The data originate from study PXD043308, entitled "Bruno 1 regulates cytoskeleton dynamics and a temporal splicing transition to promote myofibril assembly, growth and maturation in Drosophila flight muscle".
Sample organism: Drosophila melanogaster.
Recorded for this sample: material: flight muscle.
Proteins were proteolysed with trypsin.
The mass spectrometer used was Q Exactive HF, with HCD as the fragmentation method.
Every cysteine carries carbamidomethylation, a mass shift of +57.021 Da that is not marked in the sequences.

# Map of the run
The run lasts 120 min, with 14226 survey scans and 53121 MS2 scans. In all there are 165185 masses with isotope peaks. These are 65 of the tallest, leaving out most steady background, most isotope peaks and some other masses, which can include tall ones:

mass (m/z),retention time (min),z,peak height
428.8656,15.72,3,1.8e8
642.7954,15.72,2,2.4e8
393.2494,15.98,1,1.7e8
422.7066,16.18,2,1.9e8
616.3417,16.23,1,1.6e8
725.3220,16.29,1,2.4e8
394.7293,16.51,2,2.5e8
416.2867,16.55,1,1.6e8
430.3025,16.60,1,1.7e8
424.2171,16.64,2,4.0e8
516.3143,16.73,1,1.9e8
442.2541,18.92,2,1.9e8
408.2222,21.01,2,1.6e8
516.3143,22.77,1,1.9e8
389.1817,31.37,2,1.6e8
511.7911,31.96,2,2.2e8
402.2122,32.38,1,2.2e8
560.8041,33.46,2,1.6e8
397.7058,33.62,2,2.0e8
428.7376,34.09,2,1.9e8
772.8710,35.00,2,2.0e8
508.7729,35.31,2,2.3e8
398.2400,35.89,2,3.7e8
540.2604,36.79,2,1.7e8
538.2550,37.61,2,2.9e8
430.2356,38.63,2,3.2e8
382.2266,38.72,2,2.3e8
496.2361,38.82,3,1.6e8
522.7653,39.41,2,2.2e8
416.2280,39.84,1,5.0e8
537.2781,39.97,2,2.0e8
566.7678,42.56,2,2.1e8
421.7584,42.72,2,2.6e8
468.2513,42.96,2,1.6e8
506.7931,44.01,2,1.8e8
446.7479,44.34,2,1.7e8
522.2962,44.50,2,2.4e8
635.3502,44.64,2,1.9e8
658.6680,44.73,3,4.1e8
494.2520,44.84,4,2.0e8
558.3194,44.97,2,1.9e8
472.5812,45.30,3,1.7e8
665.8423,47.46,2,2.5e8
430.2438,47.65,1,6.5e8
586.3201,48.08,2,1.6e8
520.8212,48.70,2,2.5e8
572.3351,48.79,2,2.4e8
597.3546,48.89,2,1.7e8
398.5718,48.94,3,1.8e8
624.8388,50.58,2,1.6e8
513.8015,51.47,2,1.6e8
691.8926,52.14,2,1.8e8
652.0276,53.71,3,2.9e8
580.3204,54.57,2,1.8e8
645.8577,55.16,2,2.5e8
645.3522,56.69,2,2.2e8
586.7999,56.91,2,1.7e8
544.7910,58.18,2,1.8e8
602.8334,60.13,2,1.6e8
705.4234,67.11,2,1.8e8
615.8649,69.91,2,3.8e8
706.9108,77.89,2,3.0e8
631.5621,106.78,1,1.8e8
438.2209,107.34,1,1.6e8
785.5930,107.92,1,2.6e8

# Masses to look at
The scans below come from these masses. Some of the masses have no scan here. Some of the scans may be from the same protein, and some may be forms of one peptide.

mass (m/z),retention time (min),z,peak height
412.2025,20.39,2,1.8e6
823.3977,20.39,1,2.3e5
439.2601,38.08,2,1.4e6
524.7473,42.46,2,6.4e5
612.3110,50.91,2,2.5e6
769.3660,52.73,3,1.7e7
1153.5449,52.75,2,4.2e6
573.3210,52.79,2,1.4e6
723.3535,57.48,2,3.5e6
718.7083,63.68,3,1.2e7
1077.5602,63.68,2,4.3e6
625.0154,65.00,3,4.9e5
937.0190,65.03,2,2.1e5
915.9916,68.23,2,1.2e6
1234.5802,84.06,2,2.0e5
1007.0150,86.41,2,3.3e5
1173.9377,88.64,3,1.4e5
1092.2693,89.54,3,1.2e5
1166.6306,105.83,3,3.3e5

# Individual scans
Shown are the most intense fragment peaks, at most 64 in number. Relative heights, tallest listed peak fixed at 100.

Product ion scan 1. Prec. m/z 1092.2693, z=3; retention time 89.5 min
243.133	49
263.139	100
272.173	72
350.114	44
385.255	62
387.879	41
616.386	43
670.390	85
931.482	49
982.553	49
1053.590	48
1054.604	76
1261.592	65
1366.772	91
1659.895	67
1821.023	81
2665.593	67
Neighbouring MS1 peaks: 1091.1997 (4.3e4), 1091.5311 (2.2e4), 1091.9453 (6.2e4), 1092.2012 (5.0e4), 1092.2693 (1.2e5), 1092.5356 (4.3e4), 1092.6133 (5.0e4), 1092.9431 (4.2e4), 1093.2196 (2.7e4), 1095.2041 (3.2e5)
Peptide call: unknown

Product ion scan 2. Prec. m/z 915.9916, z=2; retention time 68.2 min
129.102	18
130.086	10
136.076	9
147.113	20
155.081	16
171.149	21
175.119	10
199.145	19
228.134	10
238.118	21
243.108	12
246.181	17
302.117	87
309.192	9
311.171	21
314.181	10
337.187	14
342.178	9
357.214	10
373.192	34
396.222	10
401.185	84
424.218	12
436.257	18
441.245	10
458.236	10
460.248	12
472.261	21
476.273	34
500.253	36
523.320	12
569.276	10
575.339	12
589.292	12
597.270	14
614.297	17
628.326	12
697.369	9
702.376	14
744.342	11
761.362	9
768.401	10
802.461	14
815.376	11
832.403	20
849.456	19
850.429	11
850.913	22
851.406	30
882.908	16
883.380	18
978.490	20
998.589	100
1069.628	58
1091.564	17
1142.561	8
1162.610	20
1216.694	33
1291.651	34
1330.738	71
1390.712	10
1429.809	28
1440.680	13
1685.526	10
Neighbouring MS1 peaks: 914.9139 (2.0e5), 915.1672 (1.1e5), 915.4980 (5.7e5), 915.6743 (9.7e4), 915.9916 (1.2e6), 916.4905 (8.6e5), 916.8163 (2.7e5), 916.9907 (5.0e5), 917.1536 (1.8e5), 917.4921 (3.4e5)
Peptide call: VVAGNVEALEFLEQNAK
Estimated confidence: very likely
Protein: Probable malonyl-CoA-acyl carrier protein transacylase, mitochondrial (beg, Q8T3L6)
Assignments: 147.113 (y1+), 460.248 (y4+), 589.292 (y5+), 702.376 (y6+), 849.456 (y7+), 978.490 (y8+), 1091.564 (y9+), 1162.610 (y10+), 1291.651 (y11+), 1390.712 (y12+), 199.145 (b2+), 441.245 (b5+), 129.102 (y1-H2O+), 130.086 (y1-NH3+), 314.181 (y3-H2O+), 309.192 (b4-H2O+), 424.218 (b5-NH3+), 171.149 (a2+), 228.134 (int VAG), 243.108 (int AGN), 342.178 (int VAGN)
Probably mixed in: PGM[Oxidation]VVNFAPVNLVTEVK (2+, m/z 915.50): 155.081 (b2+), 246.181 (y2+), 302.117 (b3+), 401.185 (b4+), 476.273 (y4+), 500.253 (b5+), 575.339 (y5+), 614.297 (b6+), 761.362 (b7+), 802.461 (y7+), 832.403 (b8+), 998.589 (y9+), 1069.628 (y10+), 1142.561 (b11+), 1216.694 (y11+), 1330.738 (y12+), 1429.809 (y13+)

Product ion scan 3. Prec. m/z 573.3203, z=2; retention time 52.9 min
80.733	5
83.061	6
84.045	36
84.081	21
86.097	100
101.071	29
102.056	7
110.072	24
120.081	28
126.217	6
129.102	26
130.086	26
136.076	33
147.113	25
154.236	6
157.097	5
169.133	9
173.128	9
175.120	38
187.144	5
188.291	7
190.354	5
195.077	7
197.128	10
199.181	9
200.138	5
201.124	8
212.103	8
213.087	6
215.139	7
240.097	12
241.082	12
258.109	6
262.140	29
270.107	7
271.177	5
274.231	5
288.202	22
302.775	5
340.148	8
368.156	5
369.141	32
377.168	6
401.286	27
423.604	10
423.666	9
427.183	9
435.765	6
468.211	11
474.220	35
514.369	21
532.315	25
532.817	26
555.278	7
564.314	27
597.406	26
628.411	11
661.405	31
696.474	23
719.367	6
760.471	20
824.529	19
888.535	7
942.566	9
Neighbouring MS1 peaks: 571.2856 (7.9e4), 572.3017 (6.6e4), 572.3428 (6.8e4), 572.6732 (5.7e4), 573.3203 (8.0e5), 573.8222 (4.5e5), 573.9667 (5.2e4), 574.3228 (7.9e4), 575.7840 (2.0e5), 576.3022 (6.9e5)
Peptide call: QEQVM[Oxidation]LLLR
Estimated confidence: near certain
Protein: EG:63B12.11 protein (EG:63B12.11, O97419)
Assignments: 175.120 (y1+), 288.202 (y2+), 401.286 (y3+), 514.369 (y4+), 661.405 (y5+), 760.471 (y6+), 888.535 (y7+), 258.109 (b2+), 271.177 (y2-NH3+), 597.406 (y5-CH4SO+), 696.474 (y6-CH4SO+), 824.529 (y7-CH4SO+), 240.097 (b2-H2O+), 241.082 (b2-NH3+), 368.156 (b3-H2O+), 369.141 (b3-NH3+), 468.211 (b4-NH3+), 101.071 (a1+), 564.314 (prec-H2O++), 84.045 (E-H2O immonium), 86.097 (L/I immonium), 102.056 (E immonium)

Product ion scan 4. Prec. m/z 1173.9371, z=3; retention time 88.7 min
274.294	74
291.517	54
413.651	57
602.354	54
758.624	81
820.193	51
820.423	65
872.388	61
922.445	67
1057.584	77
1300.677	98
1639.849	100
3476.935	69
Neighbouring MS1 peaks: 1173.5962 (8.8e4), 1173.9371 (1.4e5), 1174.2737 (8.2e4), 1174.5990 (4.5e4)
Peptide call: GLTTGSLPTFIDIGSNFASPEINEDNIIDQIVK as its M+1 isotope
Estimated confidence: toss-up
Protein: GPI ethanolamine phosphate transferase 3, catalytic subunit (PIG-O, Q7YU86), if the peptide is right
Assignments: 602.354 (y5+), 1057.584 (y9+), 1300.677 (y11+), 1639.849 (y14+), 820.423 (y14++)

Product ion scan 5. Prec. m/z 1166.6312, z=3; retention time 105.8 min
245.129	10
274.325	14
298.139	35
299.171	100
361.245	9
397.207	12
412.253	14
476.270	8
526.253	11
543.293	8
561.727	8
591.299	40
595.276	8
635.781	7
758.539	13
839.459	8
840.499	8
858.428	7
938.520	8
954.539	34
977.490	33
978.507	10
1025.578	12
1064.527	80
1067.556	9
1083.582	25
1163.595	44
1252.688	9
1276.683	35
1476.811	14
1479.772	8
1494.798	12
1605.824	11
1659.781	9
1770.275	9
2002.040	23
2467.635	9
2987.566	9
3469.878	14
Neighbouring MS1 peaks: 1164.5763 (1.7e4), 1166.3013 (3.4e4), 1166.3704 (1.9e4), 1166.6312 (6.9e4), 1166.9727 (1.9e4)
Peptide call: NIAIPFIANALNIEPAEVESLLVSCILDDTIK as its M+2 isotope
Estimated confidence: near certain
Protein: COP9 signalosome complex subunit 2 (alien, Q94899)
Assignments: 361.245 (y3+), 476.270 (y4+), 591.299 (y5+), 977.490 (y8+), 1064.527 (y9+), 1163.595 (y10+), 1276.683 (y11+), 1476.811 (y13+), 1605.824 (y14+), 2002.040 (y18+), 2987.566 (y27+), 299.171 (b3+), 412.253 (b4+), 840.499 (b8+), 954.539 (b9+), 1025.578 (b10+), 245.129 (int PF), 298.139 (int EPA), 397.207 (int PAEV), 526.253 (int PAEVE), 543.293 (int PFIAN)

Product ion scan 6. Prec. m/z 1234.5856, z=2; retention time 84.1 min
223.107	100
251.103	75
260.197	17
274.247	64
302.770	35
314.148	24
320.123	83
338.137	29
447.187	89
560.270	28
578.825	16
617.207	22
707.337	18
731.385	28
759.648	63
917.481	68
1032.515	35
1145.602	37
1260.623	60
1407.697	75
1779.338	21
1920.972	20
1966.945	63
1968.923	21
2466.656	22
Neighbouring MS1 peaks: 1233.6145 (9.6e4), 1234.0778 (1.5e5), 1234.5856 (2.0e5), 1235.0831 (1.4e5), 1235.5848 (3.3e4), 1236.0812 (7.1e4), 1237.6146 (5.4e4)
Peptide call: SYSYPSFDIFDLDSVDNEILK as its M+1 isotope
Estimated confidence: near certain
Protein: GPI ethanolamine phosphate transferase 3, catalytic subunit (PIG-O, Q7YU86)
Assignments: 260.197 (y2+), 731.385 (y6+), 917.481 (y8+), 1032.515 (y9+), 1145.602 (y10+), 1260.623 (y11+), 1407.697 (y12+), 1966.945 (y17+), 251.103 (b2+), 338.137 (b3+), 320.123 (b3-H2O+), 223.107 (a2+), 447.187 (int PSFD), 560.270 (int PSFDI), 707.337 (int PSFDIF)

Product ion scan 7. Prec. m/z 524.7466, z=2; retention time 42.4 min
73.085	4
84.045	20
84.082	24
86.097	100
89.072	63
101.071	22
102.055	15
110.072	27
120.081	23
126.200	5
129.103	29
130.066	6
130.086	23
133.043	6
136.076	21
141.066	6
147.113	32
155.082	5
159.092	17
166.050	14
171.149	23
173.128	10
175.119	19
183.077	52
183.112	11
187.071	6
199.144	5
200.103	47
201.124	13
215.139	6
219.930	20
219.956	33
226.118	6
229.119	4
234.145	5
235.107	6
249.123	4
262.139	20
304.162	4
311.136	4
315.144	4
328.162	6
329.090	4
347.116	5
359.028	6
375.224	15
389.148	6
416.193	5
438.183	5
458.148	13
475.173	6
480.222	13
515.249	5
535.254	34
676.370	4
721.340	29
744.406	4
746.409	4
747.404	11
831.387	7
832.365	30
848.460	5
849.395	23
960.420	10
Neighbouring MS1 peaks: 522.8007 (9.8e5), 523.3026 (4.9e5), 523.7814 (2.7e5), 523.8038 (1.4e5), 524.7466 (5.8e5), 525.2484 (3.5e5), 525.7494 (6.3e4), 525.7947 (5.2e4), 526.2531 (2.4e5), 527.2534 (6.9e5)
Peptide call: AQQWCLDK
Estimated confidence: near certain
Protein: Probable malonyl-CoA-acyl carrier protein transacylase, mitochondrial (beg, Q8T3L6)
Assignments: 147.113 (y1+), 262.139 (y2+), 375.224 (y3+), 535.254 (y4+), 721.340 (y5+), 849.395 (y6+), 200.103 (b2+), 328.162 (b3+), 129.103 (y1-H2O+), 130.086 (y1-NH3+), 831.387 (y6-H2O+), 832.365 (y6-NH3+), 416.193 (y6-H2O++), 960.420 (y7-NH3+), 480.222 (y7-H2O++), 183.077 (b2-NH3+), 311.136 (b3-NH3+), 201.124 (int LD-CO), 229.119 (int LD), 315.144 (int QW), 347.116 (int WC), 389.148 (int CLD), 475.173 (int QWC), 84.045 (Q-NH3 immonium), 84.082 (K-NH3 immonium), 86.097 (L/I immonium), 101.071 (Q immonium), 133.043 (C(cam) immonium), 159.092 (W immonium)

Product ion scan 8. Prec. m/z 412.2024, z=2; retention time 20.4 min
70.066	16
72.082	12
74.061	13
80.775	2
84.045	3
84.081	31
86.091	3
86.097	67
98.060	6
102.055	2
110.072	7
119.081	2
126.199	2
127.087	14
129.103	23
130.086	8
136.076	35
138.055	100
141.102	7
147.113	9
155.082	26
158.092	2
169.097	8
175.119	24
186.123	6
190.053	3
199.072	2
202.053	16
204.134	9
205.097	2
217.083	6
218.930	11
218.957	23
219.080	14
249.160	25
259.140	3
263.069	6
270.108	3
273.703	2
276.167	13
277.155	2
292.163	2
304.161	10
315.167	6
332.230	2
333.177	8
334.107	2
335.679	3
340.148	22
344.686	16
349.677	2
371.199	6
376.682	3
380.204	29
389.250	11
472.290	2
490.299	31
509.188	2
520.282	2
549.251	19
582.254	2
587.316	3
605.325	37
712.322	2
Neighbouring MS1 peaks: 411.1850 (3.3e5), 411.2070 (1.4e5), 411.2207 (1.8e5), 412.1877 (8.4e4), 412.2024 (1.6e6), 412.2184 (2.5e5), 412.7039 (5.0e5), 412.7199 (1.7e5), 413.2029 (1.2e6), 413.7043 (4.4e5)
Peptide call: AM[Oxidation]DTLTR
Estimated confidence: near certain
Protein: EG:63B12.11 protein (EG:63B12.11, O97419)
Assignments: 175.119 (y1+), 276.167 (y2+), 389.250 (y3+), 490.299 (y4+), 605.325 (y5+), 376.682 (y6++), 219.080 (b2+), 334.107 (b3+), 158.092 (y1-NH3+), 259.140 (y2-NH3+), 472.290 (y4-H2O+), 587.316 (y5-H2O+), 344.686 (y6-CH4SO++), 155.082 (b2-CH4SO+), 270.108 (b3-CH4SO+), 380.204 (prec-CH4SO++), 74.061 (T immonium), 86.097 (L/I immonium)

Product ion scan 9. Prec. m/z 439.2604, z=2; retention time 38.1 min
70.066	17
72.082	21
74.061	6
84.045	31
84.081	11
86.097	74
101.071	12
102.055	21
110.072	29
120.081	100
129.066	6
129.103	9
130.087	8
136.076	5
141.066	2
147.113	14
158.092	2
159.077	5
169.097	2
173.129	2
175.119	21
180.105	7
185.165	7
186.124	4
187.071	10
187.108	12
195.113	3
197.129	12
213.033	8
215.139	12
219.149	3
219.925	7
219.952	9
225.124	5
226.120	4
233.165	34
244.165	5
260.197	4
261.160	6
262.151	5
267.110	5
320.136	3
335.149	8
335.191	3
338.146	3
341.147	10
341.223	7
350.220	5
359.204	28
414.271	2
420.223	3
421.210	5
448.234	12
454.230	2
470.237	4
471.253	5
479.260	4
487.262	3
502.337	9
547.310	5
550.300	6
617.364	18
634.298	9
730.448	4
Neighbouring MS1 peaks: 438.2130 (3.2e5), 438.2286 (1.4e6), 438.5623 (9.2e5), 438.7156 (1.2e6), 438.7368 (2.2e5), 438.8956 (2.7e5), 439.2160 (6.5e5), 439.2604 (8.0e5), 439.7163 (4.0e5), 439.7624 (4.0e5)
Peptide call: FLGSIVNK
Estimated confidence: toss-up
Could also be: FLNATALK - long shot
More than one peptide fits the precursor and some of the fragments.
Protein: Odorant receptor 85f (or85f, D7F9B3), if the peptide is right
Assignments, taking the likeliest candidate: 147.113 (y1+), 730.448 (y7+), 261.160 (b2+), 617.364 (b6+), 129.103 (y1-H2O+), 130.087 (y1-NH3+), 233.165 (a2+), 72.082 (V immonium), 84.081 (K-NH3 immonium), 86.097 (L/I immonium), 120.081 (F immonium)

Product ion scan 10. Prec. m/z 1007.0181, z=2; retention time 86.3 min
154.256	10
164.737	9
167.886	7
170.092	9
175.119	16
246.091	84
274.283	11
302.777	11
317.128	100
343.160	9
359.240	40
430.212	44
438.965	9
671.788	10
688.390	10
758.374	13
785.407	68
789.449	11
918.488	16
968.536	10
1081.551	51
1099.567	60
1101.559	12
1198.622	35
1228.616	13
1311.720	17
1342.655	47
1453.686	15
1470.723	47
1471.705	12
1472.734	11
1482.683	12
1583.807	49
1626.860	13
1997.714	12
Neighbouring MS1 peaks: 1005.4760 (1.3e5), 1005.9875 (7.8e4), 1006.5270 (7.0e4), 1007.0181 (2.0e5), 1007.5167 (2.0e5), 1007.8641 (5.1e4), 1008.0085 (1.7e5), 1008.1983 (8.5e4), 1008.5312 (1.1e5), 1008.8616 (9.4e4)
Peptide call: NMALLQNFYETTLDALR
Estimated confidence: very likely
Protein: COP9 signalosome complex subunit 2 (alien, Q94899)
Assignments: 175.119 (y1+), 359.240 (y3+), 789.449 (y7+), 918.488 (y8+), 1081.551 (y9+), 1228.616 (y10+), 1342.655 (y11+), 1470.723 (y12+), 1583.807 (y13+), 246.091 (b2+), 317.128 (b3+), 430.212 (b4+), 1453.686 (y12-NH3+)

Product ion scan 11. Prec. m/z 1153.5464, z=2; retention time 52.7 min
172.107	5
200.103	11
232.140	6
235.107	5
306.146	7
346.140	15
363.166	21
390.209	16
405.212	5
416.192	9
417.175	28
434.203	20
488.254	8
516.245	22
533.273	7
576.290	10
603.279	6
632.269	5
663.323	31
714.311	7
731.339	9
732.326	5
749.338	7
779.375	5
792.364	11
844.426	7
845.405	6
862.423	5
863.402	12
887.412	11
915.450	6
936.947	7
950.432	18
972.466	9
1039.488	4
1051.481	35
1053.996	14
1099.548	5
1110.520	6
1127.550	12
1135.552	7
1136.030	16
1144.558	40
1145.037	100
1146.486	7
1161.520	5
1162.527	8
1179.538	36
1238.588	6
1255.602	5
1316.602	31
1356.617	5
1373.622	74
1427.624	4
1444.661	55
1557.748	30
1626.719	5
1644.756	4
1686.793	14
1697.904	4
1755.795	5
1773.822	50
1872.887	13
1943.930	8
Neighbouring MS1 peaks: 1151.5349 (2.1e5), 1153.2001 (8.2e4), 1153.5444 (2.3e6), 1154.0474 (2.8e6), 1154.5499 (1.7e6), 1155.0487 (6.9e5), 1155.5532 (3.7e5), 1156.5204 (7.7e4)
Peptide call: QAYAVSELAGHQTSAESWGTGR
Estimated confidence: near certain
Protein: Large ribosomal subunit protein uL4 (RpL4, P09180)
Assignments: 232.140 (y2+), 390.209 (y4+), 576.290 (y5+), 663.323 (y6+), 792.364 (y7+), 863.402 (y8+), 950.432 (y9+), 1051.481 (y10+), 1179.538 (y11+), 1316.602 (y12+), 1373.622 (y13+), 1444.661 (y14+), 1557.748 (y15+), 779.375 (y15++), 1686.793 (y16+), 1773.822 (y17+), 887.412 (y17++), 1872.887 (y18+), 936.947 (y18++), 1943.930 (y19+), 972.466 (y19++), 1053.996 (y20++), 200.103 (b2+), 363.166 (b3+), 434.203 (b4+), 533.273 (b5+), 862.423 (b8+), 1127.550 (b11+), 1255.602 (b12+), 1161.520 (y11-H2O+), 1427.624 (y14-NH3+), 1755.795 (y17-H2O+), 346.140 (b3-NH3+), 416.192 (b4-H2O+), 417.175 (b4-NH3+), 516.245 (b5-NH3+), 603.279 (b6-NH3+), 731.339 (b7-H2O+), 732.326 (b7-NH3+), 844.426 (b8-H2O+), 845.405 (b8-NH3+), 915.450 (b9-H2O+), 1110.520 (b11-NH3+), 1238.588 (b12-NH3+), 172.107 (a2+), 1099.548 (a11+), 1145.037 (prec-NH3++), 235.107 (int AY), 306.146 (int AYA), 405.212 (int AYAV)

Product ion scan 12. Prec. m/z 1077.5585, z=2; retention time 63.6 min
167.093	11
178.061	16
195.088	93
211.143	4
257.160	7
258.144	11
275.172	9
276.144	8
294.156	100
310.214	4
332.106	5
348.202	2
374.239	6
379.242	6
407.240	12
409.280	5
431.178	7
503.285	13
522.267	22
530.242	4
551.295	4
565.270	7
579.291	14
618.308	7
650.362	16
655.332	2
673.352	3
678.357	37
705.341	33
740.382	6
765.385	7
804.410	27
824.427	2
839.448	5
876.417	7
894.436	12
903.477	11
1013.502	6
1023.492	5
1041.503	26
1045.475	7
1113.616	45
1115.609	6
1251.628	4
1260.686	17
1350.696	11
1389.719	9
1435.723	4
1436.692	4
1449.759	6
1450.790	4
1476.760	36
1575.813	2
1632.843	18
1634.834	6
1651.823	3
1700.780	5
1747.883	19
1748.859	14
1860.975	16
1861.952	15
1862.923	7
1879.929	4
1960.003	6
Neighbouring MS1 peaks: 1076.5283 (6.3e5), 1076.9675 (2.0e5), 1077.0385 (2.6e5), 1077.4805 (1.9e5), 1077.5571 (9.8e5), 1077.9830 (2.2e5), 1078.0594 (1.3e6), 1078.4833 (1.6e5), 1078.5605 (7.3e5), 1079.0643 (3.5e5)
Peptide call: GHVIDGVSEFPLVVSDEVQK
Estimated confidence: near certain
Protein: Large ribosomal subunit protein uL4 (RpL4, P09180)
Assignments: 275.172 (y2+), 374.239 (y3+), 503.285 (y4+), 618.308 (y5+), 705.341 (y6+), 804.410 (y7+), 903.477 (y8+), 1113.616 (y10+), 1260.686 (y11+), 1389.719 (y12+), 1476.760 (y13+), 1575.813 (y14+), 1632.843 (y15+), 1747.883 (y16+), 1860.975 (y17+), 1960.003 (y18+), 195.088 (b2+), 294.156 (b3+), 407.240 (b4+), 522.267 (b5+), 579.291 (b6+), 678.357 (b7+), 765.385 (b8+), 894.436 (b9+), 1041.503 (b10+), 1251.628 (b12+), 1350.696 (b13+), 1449.759 (b14+), 1651.823 (b16+), 1879.929 (b18+), 257.160 (y2-H2O+), 258.144 (y2-NH3+), 276.144 (b3-H2O+), 876.417 (b9-H2O+), 1023.492 (b10-H2O+), 1861.952 (b18-H2O+), 167.093 (a2+), 551.295 (a6+), 650.362 (a7+), 1013.502 (a10+), 211.143 (int PL), 310.214 (int PLV), 332.106 (int SDE), 409.280 (int PLVV), 431.178 (int VSDE)

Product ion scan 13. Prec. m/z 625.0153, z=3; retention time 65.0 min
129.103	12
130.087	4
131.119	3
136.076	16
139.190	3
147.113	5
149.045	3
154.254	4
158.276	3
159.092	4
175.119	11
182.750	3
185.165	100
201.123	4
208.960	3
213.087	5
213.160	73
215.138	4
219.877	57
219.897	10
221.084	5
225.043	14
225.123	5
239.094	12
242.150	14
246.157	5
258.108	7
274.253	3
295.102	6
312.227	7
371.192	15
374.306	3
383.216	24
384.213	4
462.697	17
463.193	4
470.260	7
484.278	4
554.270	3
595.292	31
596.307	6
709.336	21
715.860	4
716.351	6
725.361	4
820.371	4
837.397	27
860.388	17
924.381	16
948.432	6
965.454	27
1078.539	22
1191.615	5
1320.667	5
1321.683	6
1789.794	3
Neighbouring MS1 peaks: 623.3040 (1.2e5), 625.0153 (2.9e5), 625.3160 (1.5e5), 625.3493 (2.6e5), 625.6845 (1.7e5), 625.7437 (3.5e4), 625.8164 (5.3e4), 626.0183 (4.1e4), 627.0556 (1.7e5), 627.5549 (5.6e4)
Peptide call: LVVLQELLQQNPDHAR
Estimated confidence: near certain
Protein: GPI ethanolamine phosphate transferase 3, catalytic subunit (PIG-O, Q7YU86)
Assignments: 175.119 (y1+), 246.157 (y2+), 383.216 (y3+), 595.292 (y5+), 709.336 (y6+), 837.397 (y7+), 965.454 (y8+), 1078.539 (y9+), 1191.615 (y10+), 596.307 (y10++), 1320.667 (y11+), 213.160 (b2+), 312.227 (b3+), 820.371 (y7-NH3+), 948.432 (y8-NH3+), 715.860 (y12-H2O++), 716.351 (y12-NH3++), 185.165 (a2+), 213.087 (int PD), 242.150 (int LQ), 258.108 (int QE), 371.192 (int LQE), 470.260 (int VLQE), 484.278 (int LQEL)

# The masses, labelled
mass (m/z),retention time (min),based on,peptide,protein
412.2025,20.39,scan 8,AM[Oxidation]DTLTR,EG:63B12.11
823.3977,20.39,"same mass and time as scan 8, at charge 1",AM[Oxidation]DTLTR,EG:63B12.11
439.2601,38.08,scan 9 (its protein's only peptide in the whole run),FLGSIVNK (uncertain),"or85f, if the peptide is right (rests on one peptide)"
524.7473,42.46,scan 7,AQQWCLDK,beg
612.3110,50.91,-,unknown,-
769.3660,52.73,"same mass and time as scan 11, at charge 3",QAYAVSELAGHQTSAESWGTGR,RpL4
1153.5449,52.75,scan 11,QAYAVSELAGHQTSAESWGTGR,RpL4
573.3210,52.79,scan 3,QEQVM[Oxidation]LLLR,EG:63B12.11
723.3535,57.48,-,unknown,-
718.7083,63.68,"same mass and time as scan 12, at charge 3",GHVIDGVSEFPLVVSDEVQK,RpL4
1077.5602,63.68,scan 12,GHVIDGVSEFPLVVSDEVQK,RpL4
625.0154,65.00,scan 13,LVVLQELLQQNPDHAR,PIG-O
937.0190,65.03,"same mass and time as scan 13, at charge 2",LVVLQELLQQNPDHAR,PIG-O
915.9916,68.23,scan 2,VVAGNVEALEFLEQNAK,beg
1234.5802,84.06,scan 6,SYSYPSFDIFDLDSVDNEILK as its M+1 isotope,PIG-O
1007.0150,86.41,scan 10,NMALLQNFYETTLDALR,alien
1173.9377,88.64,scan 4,GLTTGSLPTFIDIGSNFASPEINEDNIIDQIVK as its M+1 isotope (uncertain),"PIG-O, if the peptide is right"
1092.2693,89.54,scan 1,unknown,-
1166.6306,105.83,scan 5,NIAIPFIANALNIEPAEVESLLVSCILDDTIK as its M+2 isotope,alien

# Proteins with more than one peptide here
- Scans 2 and 7: 2 peptides of Probable malonyl-CoA-acyl carrier protein transacylase, mitochondrial (beg, Q8T3L6). These scans cover residues 216-223 and 242-258 of its 379 residues.
- Scans 3 and 8: 2 peptides of EG:63B12.11 protein (EG:63B12.11, O97419). These scans cover residues 32-38 and 43-51 of its 106 residues.
- Scans 5 and 10: 2 peptides of COP9 signalosome complex subunit 2 (alien, Q94899). These scans cover residues 125-141 and 369-400 of its 444 residues.
- Scans 6 and 13: 2 peptides of GPI ethanolamine phosphate transferase 3, catalytic subunit (PIG-O, Q7YU86). These scans cover residues 108-123 and 197-217 of its 1077 residues. Scan 4 may belong here too.
- Scans 11 and 12: 2 peptides of Large ribosomal subunit protein uL4 (RpL4, P09180). These scans cover residues 53-74 and 144-163 of its 401 residues.